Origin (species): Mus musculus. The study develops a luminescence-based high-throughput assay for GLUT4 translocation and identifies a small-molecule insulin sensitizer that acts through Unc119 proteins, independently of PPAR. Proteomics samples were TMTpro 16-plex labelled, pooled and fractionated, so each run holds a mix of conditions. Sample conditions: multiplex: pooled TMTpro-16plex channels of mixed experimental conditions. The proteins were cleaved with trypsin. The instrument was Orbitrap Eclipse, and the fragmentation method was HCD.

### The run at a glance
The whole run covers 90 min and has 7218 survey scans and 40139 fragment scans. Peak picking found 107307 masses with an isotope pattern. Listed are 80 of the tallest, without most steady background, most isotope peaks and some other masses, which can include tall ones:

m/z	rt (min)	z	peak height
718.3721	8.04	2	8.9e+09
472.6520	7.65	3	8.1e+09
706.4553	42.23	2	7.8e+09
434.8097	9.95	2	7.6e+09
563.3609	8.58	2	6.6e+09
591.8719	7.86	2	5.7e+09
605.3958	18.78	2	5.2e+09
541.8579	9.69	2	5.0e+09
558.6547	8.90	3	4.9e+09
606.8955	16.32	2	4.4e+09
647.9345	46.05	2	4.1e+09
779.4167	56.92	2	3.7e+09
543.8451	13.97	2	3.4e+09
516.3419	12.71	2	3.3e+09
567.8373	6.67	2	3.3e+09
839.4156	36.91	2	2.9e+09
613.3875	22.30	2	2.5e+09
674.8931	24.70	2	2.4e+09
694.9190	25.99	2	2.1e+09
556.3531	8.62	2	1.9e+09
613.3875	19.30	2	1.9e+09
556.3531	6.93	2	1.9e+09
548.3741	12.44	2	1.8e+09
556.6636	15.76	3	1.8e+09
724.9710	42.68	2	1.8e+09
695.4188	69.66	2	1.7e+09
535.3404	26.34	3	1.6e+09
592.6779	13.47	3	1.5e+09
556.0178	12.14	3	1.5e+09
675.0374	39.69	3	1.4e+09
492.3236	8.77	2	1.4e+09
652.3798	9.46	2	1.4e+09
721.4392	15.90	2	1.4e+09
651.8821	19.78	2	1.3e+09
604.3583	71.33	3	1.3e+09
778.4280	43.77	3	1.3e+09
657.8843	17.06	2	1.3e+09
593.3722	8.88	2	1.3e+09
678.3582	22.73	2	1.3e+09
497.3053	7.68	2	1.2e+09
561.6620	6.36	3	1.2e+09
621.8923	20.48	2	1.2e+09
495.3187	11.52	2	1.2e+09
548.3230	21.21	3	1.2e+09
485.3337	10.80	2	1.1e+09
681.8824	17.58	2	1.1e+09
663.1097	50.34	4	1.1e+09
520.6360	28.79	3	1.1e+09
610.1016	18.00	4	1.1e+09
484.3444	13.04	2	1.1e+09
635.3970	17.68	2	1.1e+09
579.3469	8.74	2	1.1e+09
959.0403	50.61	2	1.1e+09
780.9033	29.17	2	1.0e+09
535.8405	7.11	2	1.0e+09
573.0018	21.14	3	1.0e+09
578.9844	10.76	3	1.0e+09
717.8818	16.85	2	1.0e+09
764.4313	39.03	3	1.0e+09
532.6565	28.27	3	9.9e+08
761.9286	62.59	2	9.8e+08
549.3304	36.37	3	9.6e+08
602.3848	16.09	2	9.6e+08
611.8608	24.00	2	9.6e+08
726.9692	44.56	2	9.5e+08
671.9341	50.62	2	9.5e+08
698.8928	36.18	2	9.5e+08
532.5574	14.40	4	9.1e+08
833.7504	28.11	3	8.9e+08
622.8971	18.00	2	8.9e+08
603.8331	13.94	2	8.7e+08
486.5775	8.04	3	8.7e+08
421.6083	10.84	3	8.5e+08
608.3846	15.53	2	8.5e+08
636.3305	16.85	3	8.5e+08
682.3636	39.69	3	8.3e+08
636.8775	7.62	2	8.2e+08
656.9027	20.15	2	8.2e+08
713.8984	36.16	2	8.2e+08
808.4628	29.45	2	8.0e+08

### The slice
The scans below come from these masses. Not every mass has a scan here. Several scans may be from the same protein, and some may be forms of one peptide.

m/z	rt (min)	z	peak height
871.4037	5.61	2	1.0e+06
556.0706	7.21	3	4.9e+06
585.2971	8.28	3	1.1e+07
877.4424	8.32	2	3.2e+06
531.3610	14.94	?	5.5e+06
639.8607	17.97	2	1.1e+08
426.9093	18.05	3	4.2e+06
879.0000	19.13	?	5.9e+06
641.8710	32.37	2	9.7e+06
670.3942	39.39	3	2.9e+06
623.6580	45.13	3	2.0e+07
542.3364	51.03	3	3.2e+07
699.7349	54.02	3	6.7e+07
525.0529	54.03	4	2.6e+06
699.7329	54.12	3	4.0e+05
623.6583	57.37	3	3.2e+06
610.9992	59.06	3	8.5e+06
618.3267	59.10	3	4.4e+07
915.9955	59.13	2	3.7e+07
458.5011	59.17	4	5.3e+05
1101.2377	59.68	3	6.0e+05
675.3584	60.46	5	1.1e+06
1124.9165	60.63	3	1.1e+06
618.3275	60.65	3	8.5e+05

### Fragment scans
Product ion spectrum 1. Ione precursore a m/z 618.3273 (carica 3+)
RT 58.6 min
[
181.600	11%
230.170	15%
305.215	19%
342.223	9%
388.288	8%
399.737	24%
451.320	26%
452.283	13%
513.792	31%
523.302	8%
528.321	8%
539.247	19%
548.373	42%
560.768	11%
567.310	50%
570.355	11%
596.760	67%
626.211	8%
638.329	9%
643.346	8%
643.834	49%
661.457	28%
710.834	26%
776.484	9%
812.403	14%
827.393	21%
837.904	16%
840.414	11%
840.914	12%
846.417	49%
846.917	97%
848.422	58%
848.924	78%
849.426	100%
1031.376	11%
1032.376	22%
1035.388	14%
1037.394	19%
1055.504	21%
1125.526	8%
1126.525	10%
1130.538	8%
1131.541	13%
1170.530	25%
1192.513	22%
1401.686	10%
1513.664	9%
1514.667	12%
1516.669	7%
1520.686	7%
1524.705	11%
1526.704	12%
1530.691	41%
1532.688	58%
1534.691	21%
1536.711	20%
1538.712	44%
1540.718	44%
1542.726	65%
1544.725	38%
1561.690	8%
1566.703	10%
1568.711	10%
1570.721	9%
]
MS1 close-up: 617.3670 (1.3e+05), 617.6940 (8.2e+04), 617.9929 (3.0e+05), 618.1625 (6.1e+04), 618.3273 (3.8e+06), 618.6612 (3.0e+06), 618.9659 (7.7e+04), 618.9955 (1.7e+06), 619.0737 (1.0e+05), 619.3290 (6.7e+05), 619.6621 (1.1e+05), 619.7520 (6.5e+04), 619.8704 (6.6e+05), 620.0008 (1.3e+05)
Annotated peaks: tag ion = 305.215; y1 = 451.320; b1 = 452.283; y6 2+ = 513.792; y2 = 548.373; b2 = 567.310; y8 2+ = 643.834; y3 = 661.457; y4 = 776.484; b4 = 827.393; b7 = 1192.513; y9 = 1401.686
Sequence: (+304.21)-FDMELDDLPK(+304.21) and a sodium ion in place of a proton (+21.982 Da), position not fixed by the fragments
Confidence: fairly confident
Protein: Mitogen-activated protein kinase 1 (Mapk1, P63085) (or a close relative)

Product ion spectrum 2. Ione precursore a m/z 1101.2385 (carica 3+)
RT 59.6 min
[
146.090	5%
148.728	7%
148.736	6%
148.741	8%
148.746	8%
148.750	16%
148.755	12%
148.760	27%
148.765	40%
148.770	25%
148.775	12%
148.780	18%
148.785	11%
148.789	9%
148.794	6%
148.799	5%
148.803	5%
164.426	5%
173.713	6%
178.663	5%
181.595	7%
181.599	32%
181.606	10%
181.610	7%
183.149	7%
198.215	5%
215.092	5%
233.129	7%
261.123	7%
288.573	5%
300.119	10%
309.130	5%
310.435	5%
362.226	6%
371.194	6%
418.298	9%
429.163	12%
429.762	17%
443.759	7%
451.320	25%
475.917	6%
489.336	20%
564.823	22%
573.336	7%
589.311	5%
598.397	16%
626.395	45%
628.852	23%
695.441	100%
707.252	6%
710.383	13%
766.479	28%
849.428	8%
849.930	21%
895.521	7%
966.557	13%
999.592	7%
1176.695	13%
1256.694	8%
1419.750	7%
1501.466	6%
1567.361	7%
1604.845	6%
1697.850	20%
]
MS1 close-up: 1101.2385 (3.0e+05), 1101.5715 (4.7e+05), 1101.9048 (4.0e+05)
Annotated peaks: int(PY-CO) = 233.129; int(PY) = 261.123; int(DPS) = 300.119; b4 2+ = 362.226; int(LEQ) = 371.194; b1 = 418.298; int(PSDE) = 429.163; b5 2+ = 443.759; y1 = 451.320; b2 = 489.336; b7 2+ = 564.823; b3 = 626.395; b8 2+ = 628.852; y3 = 695.441; b9 2+ = 710.383; y4 = 766.479; b11 2+ = 849.428; y5 = 895.521; y6 = 966.557; b6 = 999.592; y8 = 1176.695; b8 = 1256.694; b9 = 1419.750; y12 = 1604.845; b11 = 1697.850
Sequence: (+304.21)-LAHPYLEQYYDPSDEPIAEAPFK(+304.21)
Confidence: confident
Protein: Mitogen-activated protein kinase 1 (Mapk1, P63085)

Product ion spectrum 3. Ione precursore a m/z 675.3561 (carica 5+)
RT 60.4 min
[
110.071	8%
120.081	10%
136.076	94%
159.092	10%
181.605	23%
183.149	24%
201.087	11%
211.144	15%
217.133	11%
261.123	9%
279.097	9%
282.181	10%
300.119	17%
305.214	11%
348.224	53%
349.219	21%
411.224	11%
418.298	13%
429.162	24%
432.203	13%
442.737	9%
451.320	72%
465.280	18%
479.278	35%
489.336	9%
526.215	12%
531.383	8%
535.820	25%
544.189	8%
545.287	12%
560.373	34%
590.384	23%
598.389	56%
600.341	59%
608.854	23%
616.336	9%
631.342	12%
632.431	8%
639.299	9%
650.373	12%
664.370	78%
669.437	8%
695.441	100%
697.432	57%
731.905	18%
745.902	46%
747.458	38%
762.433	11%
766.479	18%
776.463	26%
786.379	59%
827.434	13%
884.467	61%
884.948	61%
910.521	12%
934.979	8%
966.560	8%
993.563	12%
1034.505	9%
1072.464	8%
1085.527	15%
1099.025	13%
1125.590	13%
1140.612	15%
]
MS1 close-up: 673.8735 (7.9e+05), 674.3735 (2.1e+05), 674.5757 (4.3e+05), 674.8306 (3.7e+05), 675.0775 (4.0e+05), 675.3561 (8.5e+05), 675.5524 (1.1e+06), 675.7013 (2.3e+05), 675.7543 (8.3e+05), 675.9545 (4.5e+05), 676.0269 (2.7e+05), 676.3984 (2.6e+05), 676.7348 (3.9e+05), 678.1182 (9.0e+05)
Against scan 2, this peptide measures about 71.05 Da heavier. Shared peaks include that scan's y1, y3, y4 and y6. Shifted by that mass, divided by the ion's charge: that scan's b2 to 560.373 (b3 here), b3 to 697.432 (b4 here), b5 2+ to 479.278 (b6 2+ here), b7 2+ to 600.341 (b8 2+ here), b8 2+ to 664.370 (b9 2+ here).
Annotated peaks: Imm-H = 110.071; Imm-F = 120.081; Imm-Y = 136.076; int(PI-CO) = 183.149; int(AE) = 201.087; int(PI) = 211.144; int(PY) = 261.123; int(YD) = 279.097; int(PIA) = 282.181; int(DPS) = 300.119; tag ion = 305.214; y3 2+ = 348.224; b4 2+ = 349.219; int(EPIA) = 411.224; int(PSDE) = 429.162; y1 = 451.320; b6 2+ = 479.278; b2 = 489.336; int(PSDEP) = 526.215; b7 2+ = 535.820; b3 = 560.373; y2 = 598.389; b8 2+ = 600.341; int(PSDEPI) = 639.299; b9 2+ = 664.370; a4 = 669.437; y3 = 695.441; b4 = 697.432; b10 2+ = 745.902; y4 = 766.479; b11 2+ = 827.434; b12 2+ = 884.948; y6 = 966.560; b15 2+ = 1034.505; b16 2+ = 1099.025
Sequence: (+304.21)-ALAHPYLEQYYDPSDEPIAEAPFK(+304.21)
Confidence: fairly confident
Protein: Mitogen-activated protein kinase 1 (Mapk1, P63085)

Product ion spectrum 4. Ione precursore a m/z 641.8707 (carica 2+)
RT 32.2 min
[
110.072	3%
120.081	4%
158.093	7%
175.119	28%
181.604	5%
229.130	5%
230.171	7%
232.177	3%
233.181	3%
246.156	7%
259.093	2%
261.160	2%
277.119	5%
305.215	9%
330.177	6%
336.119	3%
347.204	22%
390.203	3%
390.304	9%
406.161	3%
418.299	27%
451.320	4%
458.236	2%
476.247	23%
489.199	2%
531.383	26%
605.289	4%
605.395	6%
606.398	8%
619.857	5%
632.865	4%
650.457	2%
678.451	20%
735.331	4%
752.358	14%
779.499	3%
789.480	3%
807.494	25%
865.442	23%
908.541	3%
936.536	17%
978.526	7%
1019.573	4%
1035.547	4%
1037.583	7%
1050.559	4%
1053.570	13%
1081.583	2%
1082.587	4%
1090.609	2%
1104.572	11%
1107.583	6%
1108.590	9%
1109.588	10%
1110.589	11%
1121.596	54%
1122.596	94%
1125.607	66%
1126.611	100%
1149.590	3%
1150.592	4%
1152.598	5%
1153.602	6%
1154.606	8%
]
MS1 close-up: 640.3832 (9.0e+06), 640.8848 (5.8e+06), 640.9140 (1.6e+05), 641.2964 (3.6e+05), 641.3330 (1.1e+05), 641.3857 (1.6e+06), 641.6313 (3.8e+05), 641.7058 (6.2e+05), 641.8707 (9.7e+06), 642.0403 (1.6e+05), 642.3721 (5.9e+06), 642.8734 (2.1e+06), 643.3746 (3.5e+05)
Annotated peaks: Imm-F = 120.081; y1-NH3 = 158.093; y1 = 175.119; y2-NH3 = 229.130; y2 = 246.156; tag ion = 305.215; y3-NH3 = 330.177; y3 = 347.204; int(IFE) = 390.203; a1 = 390.304; int(FEE) = 406.161; b1 = 418.299; y4-H2O = 458.236; y4 = 476.247; b2 = 531.383; y5 = 605.289; precursor-H2O 2+ = 632.865; a3 = 650.457; b3 = 678.451; y6-NH3 = 735.331; y6 = 752.358; a4 = 779.499; b4-H2O = 789.480; b4 = 807.494; y7 = 865.442; a5 = 908.541; b5 = 936.536; b6-H2O = 1019.573; b6 = 1037.583; b7-H2O = 1090.609
Sequence: (+304.21)-LIFEETAR
Confidence: confident
Protein: Mitogen-activated protein kinase 1 (Mapk1, P63085)

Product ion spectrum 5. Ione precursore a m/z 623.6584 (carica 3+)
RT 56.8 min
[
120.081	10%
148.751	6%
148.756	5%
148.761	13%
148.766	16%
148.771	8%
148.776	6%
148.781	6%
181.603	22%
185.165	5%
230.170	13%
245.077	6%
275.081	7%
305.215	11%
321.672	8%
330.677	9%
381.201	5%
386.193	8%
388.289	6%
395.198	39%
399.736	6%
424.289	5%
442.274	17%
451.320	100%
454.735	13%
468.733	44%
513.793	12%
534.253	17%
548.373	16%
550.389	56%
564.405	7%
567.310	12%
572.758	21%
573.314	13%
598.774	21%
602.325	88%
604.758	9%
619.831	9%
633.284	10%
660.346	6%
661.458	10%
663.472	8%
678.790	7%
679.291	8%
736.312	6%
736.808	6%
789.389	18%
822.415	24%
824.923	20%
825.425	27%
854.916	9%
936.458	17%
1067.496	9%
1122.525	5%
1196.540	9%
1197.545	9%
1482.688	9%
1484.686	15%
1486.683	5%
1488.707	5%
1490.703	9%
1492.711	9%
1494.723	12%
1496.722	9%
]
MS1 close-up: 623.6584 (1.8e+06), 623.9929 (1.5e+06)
Relative to scan 1, this peptide measures about 15.99 Da heavier. Recurring here: that scan's b2, y1, y2, y3 and y6 2+.
Annotated peaks: Imm-F = 120.081; tag ion = 305.215; y4 2+ = 399.736; a1 = 424.289; y1 = 451.320; y6 2+ = 513.793; y2 = 548.373; b2 = 567.310; precursor-CH4SO 3+ = 602.325; y3 = 661.458
Sequence: (+304.21)-FDM(+15.99)ELDDLPK(+304.21) + a sodium ion in place of a proton (+21.982 Da) (site open)
Confidence: fairly confident
Protein: Mitogen-activated protein kinase 1 (Mapk1, P63085) (or a close relative)

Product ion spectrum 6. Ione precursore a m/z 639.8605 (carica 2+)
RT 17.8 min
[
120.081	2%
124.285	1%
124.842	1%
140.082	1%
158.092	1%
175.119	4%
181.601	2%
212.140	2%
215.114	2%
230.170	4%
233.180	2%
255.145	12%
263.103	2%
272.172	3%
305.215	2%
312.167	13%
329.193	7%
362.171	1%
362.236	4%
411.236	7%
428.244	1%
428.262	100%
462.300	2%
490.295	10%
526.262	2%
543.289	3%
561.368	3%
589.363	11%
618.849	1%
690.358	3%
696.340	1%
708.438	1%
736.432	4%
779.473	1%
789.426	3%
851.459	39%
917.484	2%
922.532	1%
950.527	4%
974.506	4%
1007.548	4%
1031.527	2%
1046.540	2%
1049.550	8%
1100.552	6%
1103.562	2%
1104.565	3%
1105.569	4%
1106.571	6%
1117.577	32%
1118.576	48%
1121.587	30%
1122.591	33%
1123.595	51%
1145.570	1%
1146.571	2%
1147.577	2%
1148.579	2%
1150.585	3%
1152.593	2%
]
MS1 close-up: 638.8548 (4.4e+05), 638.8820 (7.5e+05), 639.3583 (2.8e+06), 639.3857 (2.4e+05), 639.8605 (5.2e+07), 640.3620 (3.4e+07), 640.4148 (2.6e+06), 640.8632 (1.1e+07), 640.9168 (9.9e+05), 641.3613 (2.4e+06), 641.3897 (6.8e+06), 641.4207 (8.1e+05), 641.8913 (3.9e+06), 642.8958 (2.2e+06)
Annotated peaks: Imm-F = 120.081; y1-NH3 = 158.092; y1 = 175.119; y2-NH3 = 255.145; int(FD) = 263.103; y2 = 272.172; tag ion = 305.215; y3-NH3 = 312.167; y3 = 329.193; int(VFD) = 362.171; b1 = 362.236; y4-NH3 = 411.236; y4 = 428.262; a2 = 462.300; b2 = 490.295; y5-NH3 = 526.262; y5 = 543.289; a3 = 561.368; b3 = 589.363; y6 = 690.358; a4 = 708.438; b4 = 736.432; y7 = 789.426; b5 = 851.459; y8 = 917.484; a6 = 922.532; b6 = 950.527; b7 = 1007.548
Sequence: (+304.21)-GQVFDVGPR
Confidence: confident
Protein: Mitogen-activated protein kinase 1 (Mapk1, P63085)

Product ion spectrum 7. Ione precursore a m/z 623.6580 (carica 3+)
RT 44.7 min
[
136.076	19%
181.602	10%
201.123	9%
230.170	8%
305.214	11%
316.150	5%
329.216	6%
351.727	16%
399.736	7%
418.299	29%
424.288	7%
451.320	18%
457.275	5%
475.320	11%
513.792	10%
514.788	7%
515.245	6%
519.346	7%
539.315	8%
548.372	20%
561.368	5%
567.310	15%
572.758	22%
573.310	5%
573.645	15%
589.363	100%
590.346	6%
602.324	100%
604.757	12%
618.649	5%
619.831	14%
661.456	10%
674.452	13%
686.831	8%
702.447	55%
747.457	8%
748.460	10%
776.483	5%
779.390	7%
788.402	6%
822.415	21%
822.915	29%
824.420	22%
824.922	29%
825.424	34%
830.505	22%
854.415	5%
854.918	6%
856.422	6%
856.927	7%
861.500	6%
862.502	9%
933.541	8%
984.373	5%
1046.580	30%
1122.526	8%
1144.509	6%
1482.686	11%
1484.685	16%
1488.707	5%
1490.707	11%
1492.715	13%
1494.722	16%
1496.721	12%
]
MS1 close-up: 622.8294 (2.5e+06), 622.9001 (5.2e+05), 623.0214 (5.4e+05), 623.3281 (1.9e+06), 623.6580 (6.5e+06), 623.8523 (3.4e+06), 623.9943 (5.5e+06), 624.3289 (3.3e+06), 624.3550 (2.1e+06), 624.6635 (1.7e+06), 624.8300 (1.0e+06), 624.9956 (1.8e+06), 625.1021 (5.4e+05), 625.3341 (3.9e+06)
Annotated peaks: tag ion = 305.214; a1 = 424.288; y1 = 451.320; y6 2+ = 513.792; a2 = 539.315; y2 = 548.372; b2 = 567.310; precursor-CH4SO 3+ = 602.324; y3 = 661.456; y4 = 776.483; b4-CH4SO = 779.390; b7-CH4SO = 1144.509
Sequence: (+304.21)-FDM(+15.99)ELDDLPK(+304.21) + a sodium ion in place of a proton (+21.982 Da) (site open)
Confidence: tentative
Protein: Mitogen-activated protein kinase 1 (Mapk1, P63085) (or a close relative), if the peptide is right

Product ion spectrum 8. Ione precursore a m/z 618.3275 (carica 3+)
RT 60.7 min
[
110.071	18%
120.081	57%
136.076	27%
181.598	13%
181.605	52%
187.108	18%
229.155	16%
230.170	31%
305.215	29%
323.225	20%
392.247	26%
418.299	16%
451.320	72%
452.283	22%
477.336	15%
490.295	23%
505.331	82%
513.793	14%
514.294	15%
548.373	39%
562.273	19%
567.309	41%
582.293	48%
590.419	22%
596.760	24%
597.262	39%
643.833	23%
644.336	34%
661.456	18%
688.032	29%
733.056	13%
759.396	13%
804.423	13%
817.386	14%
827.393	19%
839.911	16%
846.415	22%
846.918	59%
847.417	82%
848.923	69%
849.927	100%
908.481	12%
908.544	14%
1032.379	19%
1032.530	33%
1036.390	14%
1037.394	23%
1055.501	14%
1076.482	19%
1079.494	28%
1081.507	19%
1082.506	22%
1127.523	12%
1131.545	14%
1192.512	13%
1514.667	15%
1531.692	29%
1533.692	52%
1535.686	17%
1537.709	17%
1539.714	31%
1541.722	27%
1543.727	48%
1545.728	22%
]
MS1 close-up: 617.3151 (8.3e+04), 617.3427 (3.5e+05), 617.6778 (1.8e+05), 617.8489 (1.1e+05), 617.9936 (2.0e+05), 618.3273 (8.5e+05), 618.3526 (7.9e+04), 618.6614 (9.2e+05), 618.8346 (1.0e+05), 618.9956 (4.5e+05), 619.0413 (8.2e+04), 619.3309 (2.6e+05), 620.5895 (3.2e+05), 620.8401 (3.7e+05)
Same precursor as scan 1, but 2 min later. A modification may sit on another residue here, which would move the fragments between the two sites. Shared peaks include scan 1's b2, b4, b7, y1, y2, y3, y6 2+ and y8 2+.
Annotated peaks: Imm-F = 120.081; tag ion = 305.215; y1 = 451.320; b1 = 452.283; y6 2+ = 513.793; y6 2+ iso1 = 514.294; y2 = 548.373; b2 = 567.309; y8 2+ = 643.833; y8 2+ iso1 = 644.336; y3 = 661.456; b4 = 827.393; b6 = 1055.501; b7 = 1192.512
Sequence: (+304.21)-FDMELDDLPK(+304.21), carrying a sodium ion in place of a proton (+21.982 Da) at an undetermined site
Confidence: fairly confident
Protein: Mitogen-activated protein kinase 1 (Mapk1, P63085) (or a close relative)

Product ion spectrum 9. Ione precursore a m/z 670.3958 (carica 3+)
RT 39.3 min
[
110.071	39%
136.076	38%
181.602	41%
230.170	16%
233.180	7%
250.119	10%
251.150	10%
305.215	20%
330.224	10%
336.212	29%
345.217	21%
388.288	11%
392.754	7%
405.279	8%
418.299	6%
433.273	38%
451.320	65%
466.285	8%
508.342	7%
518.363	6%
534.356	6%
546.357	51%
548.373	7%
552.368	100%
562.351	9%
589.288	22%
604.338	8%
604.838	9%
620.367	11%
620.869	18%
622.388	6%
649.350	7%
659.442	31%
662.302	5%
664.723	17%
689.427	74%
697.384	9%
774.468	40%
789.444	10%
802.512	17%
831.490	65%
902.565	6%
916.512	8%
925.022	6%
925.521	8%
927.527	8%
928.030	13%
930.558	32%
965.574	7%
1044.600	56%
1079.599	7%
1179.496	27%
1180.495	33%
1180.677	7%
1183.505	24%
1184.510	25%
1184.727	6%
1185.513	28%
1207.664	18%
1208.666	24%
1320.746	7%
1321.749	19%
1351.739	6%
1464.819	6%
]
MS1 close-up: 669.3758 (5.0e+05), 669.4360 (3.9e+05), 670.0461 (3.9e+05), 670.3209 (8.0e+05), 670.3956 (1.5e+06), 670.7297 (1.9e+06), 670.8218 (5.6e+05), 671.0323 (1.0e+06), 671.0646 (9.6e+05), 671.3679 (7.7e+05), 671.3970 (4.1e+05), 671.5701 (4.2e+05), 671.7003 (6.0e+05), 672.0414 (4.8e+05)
Annotated peaks: Imm-H = 110.071; Imm-Y = 136.076; int(LH) = 251.150; tag ion = 305.215; y3-H2O 2+ = 336.212; y3 2+ = 345.217; y4-H2O 2+ = 392.754; a1 = 405.279; b1 = 433.273; y1 = 451.320; a2 = 518.363; y2-H2O = 534.356; b2 = 546.357; y2 = 552.368; b3 = 659.442; precursor-NH3 3+ = 664.723; y3 = 689.427; b4 = 774.468; y4 = 802.512; b5 = 831.490; a6 = 902.565; b6 = 930.558; y5 = 965.574; b7 = 1044.600; b8 = 1207.664; b8 iso1 = 1208.666; b9 = 1320.746
Sequence: (+304.21)-QILDGVNYLHTK(+304.21)
Confidence: confident
Protein: Death-associated protein kinase 2 (Dapk2, Q8VDF3)

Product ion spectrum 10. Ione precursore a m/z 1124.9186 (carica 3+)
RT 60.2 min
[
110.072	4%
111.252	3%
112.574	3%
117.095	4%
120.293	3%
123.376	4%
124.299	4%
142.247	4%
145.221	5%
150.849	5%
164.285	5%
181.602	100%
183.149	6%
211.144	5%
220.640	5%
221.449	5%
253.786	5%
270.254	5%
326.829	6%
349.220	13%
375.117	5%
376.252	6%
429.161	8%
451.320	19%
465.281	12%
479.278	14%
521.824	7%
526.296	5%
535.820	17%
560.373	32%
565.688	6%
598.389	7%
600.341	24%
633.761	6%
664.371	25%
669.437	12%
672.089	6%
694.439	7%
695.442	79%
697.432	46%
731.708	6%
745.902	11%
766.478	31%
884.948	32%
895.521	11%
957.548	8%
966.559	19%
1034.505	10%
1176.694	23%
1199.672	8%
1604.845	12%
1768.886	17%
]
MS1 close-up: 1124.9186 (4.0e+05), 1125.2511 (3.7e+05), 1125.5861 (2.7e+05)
Same neutral mass as scan 3, at another charge and at about the same time. Recurring here: scan 3's b10 2+, b12 2+, b15 2+, y1, y2, y3, y4 and y6.
Annotated peaks: Imm-H = 110.072; int(PI-CO) = 183.149; int(PI) = 211.144; b4 2+ = 349.220; b1 = 376.252; int(PSDE) = 429.161; y1 = 451.320; b6 2+ = 479.278; b7 2+ = 535.820; b3 = 560.373; y2 = 598.389; b8 2+ = 600.341; b9 2+ = 664.371; a4 = 669.437; y3 = 695.442; b4 = 697.432; b10 2+ = 745.902; y4 = 766.478; b12 2+ = 884.948; y5 = 895.521; b6 = 957.548; y6 = 966.559; b15 2+ = 1034.505; y8 = 1176.694; b8 = 1199.672; y12 = 1604.845; b12 = 1768.886
Sequence: (+304.21)-ALAHPYLEQYYDPSDEPIAEAPFK(+304.21)
Confidence: confident
Protein: Mitogen-activated protein kinase 1 (Mapk1, P63085)

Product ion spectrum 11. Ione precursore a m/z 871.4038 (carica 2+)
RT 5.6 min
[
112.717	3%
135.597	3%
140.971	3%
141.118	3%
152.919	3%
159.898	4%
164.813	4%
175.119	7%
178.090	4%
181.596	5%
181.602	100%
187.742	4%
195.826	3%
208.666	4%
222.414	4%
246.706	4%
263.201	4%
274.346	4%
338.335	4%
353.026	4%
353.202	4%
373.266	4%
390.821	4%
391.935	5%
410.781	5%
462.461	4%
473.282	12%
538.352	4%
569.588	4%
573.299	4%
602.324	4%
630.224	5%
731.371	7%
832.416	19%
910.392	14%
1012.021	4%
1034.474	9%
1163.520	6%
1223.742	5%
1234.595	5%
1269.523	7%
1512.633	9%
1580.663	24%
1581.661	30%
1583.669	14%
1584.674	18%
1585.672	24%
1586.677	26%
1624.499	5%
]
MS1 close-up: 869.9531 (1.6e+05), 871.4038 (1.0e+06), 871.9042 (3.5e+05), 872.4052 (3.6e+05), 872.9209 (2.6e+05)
Annotated peaks: y1 = 175.119; y4 = 473.282; y5 = 602.324; y6 = 731.371; y7 = 832.416; b5 = 910.392; y9 = 1034.474; y10 = 1163.520; b8 = 1269.523
Sequence: (+304.21)-NC(+57.02)ESDTEENIAR
Confidence: confident
Protein: Death-associated protein kinase 2 (Dapk2, Q8VDF3)

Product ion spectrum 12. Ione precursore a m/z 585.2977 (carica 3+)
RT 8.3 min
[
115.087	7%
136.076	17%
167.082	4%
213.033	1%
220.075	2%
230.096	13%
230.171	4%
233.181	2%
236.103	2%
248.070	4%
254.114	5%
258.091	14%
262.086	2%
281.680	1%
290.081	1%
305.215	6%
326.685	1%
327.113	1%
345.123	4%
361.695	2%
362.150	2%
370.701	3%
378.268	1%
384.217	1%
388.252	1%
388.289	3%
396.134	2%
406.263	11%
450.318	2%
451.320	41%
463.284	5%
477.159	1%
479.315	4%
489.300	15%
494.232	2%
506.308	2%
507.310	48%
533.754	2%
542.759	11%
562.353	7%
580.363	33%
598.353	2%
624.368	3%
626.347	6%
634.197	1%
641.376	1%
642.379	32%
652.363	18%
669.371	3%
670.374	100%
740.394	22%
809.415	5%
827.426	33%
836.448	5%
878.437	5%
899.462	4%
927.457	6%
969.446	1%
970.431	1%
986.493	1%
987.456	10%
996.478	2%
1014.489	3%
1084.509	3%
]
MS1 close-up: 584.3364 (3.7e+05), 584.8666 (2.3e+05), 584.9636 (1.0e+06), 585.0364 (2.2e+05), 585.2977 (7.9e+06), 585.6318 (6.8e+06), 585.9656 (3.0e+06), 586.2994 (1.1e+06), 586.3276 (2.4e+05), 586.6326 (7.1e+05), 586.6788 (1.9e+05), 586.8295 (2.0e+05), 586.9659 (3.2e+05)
Annotated peaks: Imm-Y = 136.076; int(C(+57.02)S-CO) = 220.075; int(PC(+57.02)-CO) = 230.096; int(C(+57.02)S) = 248.070; int(PC(+57.02)) = 258.091; int(C(+57.02)E-CO) = 262.086; y2-H2O 2+ = 281.680; int(C(+57.02)E) = 290.081; tag ion = 305.215; int(PC(+57.02)S-H2O) = 327.113; int(PC(+57.02)S) = 345.123; y3-H2O 2+ = 361.695; y3 2+ = 370.701; a1 = 378.268; b1 = 406.263; y1 = 451.320; a2 = 479.315; b2-H2O = 489.300; y5 2+ = 494.232; b2 = 507.310; y6-H2O 2+ = 533.754; y6 2+ = 542.759; y2-H2O = 562.353; y2 = 580.363; int(PC(+57.02)SC(+57.02)E) = 634.197; a3 = 642.379; b3-H2O = 652.363; b3 = 670.374; y3 = 740.394; y4-H2O = 809.415; y4 = 827.426; a5 = 899.462; b5 = 927.457; y5-H2O = 969.446; y5-NH3 = 970.431; a6 = 986.493; y5 = 987.456; b6-H2O = 996.478; b6 = 1014.489; y6 = 1084.509
Sequence: (+304.21)-TTYPC(+57.02)SC(+57.02)EK(+304.21)
Confidence: confident
Protein: CD82 antigen (Cd82, P40237)

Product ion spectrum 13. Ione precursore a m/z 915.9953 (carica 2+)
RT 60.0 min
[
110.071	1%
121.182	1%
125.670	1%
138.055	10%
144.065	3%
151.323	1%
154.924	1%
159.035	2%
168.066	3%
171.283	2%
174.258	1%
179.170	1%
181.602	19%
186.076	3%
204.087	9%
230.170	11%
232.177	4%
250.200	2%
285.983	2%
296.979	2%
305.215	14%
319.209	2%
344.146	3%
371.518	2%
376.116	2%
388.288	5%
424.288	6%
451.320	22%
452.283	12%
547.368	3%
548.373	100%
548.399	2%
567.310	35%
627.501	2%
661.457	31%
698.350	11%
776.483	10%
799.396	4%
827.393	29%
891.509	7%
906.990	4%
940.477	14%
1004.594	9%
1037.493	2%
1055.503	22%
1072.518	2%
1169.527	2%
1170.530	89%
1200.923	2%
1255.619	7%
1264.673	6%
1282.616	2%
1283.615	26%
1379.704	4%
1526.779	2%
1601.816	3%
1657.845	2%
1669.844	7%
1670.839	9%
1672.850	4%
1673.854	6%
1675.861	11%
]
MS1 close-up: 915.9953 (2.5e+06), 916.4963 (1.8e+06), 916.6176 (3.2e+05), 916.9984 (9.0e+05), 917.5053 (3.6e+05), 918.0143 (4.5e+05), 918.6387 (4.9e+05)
Against scan 1, the neutral mass is about 21.98 Da lighter. Shared peaks include scan 1's b1, b2, b4, y1, y2, y3 and y4. Shifted by that mass: scan 1's b7 to 1170.530, y9 to 1379.704.
Annotated peaks: tag ion = 305.215; int(LDD) = 344.146; int(DME) = 376.116; a1 = 424.288; y1 = 451.320; b1 = 452.283; y2 = 548.373; b2 = 567.310; y3 = 661.457; b3 = 698.350; y4 = 776.483; a4 = 799.396; b4 = 827.393; y5 = 891.509; precursor-H2O 2+ = 906.990; b5 = 940.477; y6 = 1004.594; b6-H2O = 1037.493; b6 = 1055.503; b7 = 1170.530; a8 = 1255.619; y8 = 1264.673; b8 = 1283.615; y9 = 1379.704
Sequence: (+304.21)-FDMELDDLPK(+304.21)
Confidence: confident
Protein: Mitogen-activated protein kinase 1 (Mapk1, P63085) (or a close relative)

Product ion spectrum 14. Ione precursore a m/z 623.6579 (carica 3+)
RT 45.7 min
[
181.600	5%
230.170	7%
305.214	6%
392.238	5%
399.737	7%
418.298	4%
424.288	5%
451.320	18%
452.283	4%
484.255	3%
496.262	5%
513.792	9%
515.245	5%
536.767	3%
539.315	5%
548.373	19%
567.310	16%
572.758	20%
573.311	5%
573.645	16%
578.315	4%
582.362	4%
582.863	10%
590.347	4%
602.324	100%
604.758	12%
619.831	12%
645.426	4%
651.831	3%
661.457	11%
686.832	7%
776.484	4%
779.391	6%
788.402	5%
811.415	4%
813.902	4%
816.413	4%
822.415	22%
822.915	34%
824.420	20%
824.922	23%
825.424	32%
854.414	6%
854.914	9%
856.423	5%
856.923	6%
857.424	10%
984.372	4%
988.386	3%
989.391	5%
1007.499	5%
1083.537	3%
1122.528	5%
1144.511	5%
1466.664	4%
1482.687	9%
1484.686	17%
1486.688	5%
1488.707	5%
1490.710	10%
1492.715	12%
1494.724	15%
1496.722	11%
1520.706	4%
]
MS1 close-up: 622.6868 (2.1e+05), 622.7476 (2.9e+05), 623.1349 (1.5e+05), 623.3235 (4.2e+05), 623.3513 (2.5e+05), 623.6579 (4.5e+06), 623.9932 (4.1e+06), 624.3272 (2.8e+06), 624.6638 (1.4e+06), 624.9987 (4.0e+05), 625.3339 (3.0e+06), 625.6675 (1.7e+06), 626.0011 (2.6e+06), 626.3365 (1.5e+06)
Same precursor as scan 5, but 11 min earlier. A modification may sit on another residue here, which would move the fragments between the two sites. Shared peaks include that scan's b2, y1, y2, y3 and y6 2+.
Annotated peaks: tag ion = 305.214; a1 = 424.288; y1 = 451.320; b1 = 452.283; y6 2+ = 513.792; a2 = 539.315; y2 = 548.373; b2 = 567.310; y7 2+ = 578.315; precursor-CH4SO 3+ = 602.324; y8-CH4SO 2+ = 619.831; y8 2+ = 651.831; y3 = 661.457; y4 = 776.484; b4-CH4SO = 779.391; b7-CH4SO = 1144.511
Sequence: (+304.21)-FDM(+15.99)ELDDLPK(+304.21) with a sodium ion in place of a proton (+21.982 Da); the site is not settled
Confidence: fairly confident
Protein: Mitogen-activated protein kinase 1 (Mapk1, P63085) (or a close relative)

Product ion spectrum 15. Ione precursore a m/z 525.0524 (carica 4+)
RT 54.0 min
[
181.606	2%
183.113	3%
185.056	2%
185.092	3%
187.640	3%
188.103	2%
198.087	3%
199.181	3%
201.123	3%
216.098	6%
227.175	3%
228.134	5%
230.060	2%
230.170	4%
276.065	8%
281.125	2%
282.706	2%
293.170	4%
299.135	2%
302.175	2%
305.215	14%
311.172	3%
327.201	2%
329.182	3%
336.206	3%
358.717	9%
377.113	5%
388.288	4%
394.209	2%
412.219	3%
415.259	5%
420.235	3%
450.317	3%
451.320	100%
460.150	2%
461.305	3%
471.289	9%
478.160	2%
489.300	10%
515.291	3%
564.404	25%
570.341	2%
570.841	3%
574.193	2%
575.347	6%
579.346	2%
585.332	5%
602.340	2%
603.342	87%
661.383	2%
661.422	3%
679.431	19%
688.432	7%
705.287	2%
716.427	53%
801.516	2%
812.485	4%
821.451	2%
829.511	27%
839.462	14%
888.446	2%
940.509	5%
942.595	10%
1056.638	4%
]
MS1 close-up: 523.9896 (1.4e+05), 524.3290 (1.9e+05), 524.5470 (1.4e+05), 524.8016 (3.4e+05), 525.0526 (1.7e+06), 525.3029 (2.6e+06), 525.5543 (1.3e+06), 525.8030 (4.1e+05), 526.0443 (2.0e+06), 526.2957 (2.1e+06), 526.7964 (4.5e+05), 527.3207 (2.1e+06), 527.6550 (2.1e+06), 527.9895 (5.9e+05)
Annotated peaks: int(NT-CO) = 188.103; int(NT-H2O) = 198.087; int(LL-CO) = 199.181; int(NT) = 216.098; int(LL) = 227.175; int(NL) = 228.134; int(C(+57.02)D) = 276.065; y2 2+ = 282.706; tag ion = 305.215; int(LNT-H2O) = 311.172; int(LNT) = 329.182; int(TC(+57.02)D) = 377.113; y4 2+ = 420.235; y1 = 451.320; a2 = 461.305; b2-H2O = 471.289; int(TTC(+57.02)D) = 478.160; b2 = 489.300; y2 = 564.404; a3 = 575.347; b3-H2O = 585.332; b3 = 603.342; y3-H2O = 661.422; y3 = 679.431; a4 = 688.432; b4 = 716.427; a5 = 801.516; b5-NH3 = 812.485; y4-H2O = 821.451; b5 = 829.511; y4 = 839.462; y5 = 940.509; b6 = 942.595; b7 = 1056.638
Sequence: (+304.21)-PSNLLLNTTC(+57.02)DLK(+304.21)
Confidence: fairly confident
Also possible: (+304.21)-PSNLLINTTC(+57.02)DLK(+304.21) - doubtful
Protein: Mitogen-activated protein kinase 1 (Mapk1, P63085) (or a close relative)

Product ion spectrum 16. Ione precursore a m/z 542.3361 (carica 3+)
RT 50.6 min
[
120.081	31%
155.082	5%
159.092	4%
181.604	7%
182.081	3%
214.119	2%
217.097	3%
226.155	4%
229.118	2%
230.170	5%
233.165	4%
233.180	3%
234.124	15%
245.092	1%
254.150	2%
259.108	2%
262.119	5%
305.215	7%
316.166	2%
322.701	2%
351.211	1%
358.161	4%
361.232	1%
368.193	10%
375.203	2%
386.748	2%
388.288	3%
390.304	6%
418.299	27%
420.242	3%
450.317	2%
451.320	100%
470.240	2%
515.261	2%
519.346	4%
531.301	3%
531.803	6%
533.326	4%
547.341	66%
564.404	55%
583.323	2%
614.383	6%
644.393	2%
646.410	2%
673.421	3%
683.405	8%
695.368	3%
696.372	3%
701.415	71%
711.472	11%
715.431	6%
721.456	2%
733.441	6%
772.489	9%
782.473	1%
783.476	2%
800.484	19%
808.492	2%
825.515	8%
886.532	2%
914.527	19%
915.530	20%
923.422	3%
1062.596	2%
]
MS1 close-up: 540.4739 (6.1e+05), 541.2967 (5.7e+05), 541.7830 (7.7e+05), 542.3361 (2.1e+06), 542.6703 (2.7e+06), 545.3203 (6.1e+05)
Annotated peaks: Imm-F = 120.081; int(PG) = 155.082; int(VN) = 214.119; int(NF-CO) = 234.124; int(PGV) = 254.150; int(NF) = 262.119; tag ion = 305.215; int(PGVN) = 368.193; int(NFL) = 375.203; a1 = 390.304; b1 = 418.299; y1 = 451.320; int(PGVNF) = 515.261; a2 = 519.346; b2 = 547.341; y2 = 564.404; b3 = 644.393; a4 = 673.421; b4-H2O = 683.405; b4 = 701.415; y3 = 711.472; a5 = 772.489; b5-H2O = 782.473; b5 = 800.484; y4-NH3 = 808.492; y4 = 825.515; a6 = 886.532; b6 = 914.527; b6 iso1 = 915.530
Sequence: (+304.21)-IEPGVNFLK(+304.21)
Confidence: confident
Protein: Vesicular integral-membrane protein VIP36 (Lman2, Q9DBH5)

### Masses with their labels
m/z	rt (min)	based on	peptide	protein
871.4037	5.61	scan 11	(+304.21)-NC(+57.02)ESDTEENIAR	Dapk2
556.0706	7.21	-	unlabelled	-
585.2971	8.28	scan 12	(+304.21)-TTYPC(+57.02)SC(+57.02)EK(+304.21)	Cd82
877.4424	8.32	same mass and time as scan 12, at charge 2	(+304.21)-TTYPC(+57.02)SC(+57.02)EK(+304.21)	Cd82
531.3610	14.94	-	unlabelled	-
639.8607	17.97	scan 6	(+304.21)-GQVFDVGPR	Mapk1
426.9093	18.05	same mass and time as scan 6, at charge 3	(+304.21)-GQVFDVGPR	Mapk1
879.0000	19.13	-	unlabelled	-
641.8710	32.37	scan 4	(+304.21)-LIFEETAR	Mapk1
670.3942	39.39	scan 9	(+304.21)-QILDGVNYLHTK(+304.21)	Dapk2
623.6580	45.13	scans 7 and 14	(+304.21)-FDM(+15.99)ELDDLPK(+304.21) + a sodium ion in place of a proton (+21.982 Da) (site open)	Mapk1 (or a close relative)
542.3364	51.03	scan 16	(+304.21)-IEPGVNFLK(+304.21)	Lman2
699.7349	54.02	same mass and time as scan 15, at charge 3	(+304.21)-PSNLLLNTTC(+57.02)DLK(+304.21)	Mapk1 (or a close relative)
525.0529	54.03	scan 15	(+304.21)-PSNLLLNTTC(+57.02)DLK(+304.21)	Mapk1 (or a close relative)
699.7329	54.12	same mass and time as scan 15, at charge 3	(+304.21)-PSNLLLNTTC(+57.02)DLK(+304.21)	Mapk1 (or a close relative)
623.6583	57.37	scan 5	(+304.21)-FDM(+15.99)ELDDLPK(+304.21) plus a sodium ion in place of a proton (+21.982 Da), site not determined	Mapk1 (or a close relative)
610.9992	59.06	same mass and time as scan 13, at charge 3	(+304.21)-FDMELDDLPK(+304.21)	Mapk1 (or a close relative)
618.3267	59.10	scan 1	(+304.21)-FDMELDDLPK(+304.21) and a sodium ion in place of a proton (+21.982 Da), position not fixed by the fragments	Mapk1 (or a close relative)
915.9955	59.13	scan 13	(+304.21)-FDMELDDLPK(+304.21)	Mapk1 (or a close relative)
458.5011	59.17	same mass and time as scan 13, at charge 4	(+304.21)-FDMELDDLPK(+304.21)	Mapk1 (or a close relative)
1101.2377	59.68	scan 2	(+304.21)-LAHPYLEQYYDPSDEPIAEAPFK(+304.21)	Mapk1
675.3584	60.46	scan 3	(+304.21)-ALAHPYLEQYYDPSDEPIAEAPFK(+304.21)	Mapk1
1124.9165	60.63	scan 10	(+304.21)-ALAHPYLEQYYDPSDEPIAEAPFK(+304.21)	Mapk1
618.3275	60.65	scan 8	(+304.21)-FDMELDDLPK(+304.21) with a sodium ion in place of a proton (+21.982 Da); the site is not settled	Mapk1 (or a close relative)

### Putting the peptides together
- Scans 1, 2, 3, 4, 5, 6, 8, 10, 13, 14 and 15: 6 peptides of Mitogen-activated protein kinase 1 (Mapk1, P63085). These scans cover residues 14-22, 150-162, 305-338 and 344-351 of its 358 residues. 2 of the peptides could also come from a close relative. Scan 7 may belong here too.
- Scans 9 and 11: 2 peptides of Death-associated protein kinase 2 (Dapk2, Q8VDF3). These scans cover residues 132-143 and 346-357 of its 370 residues.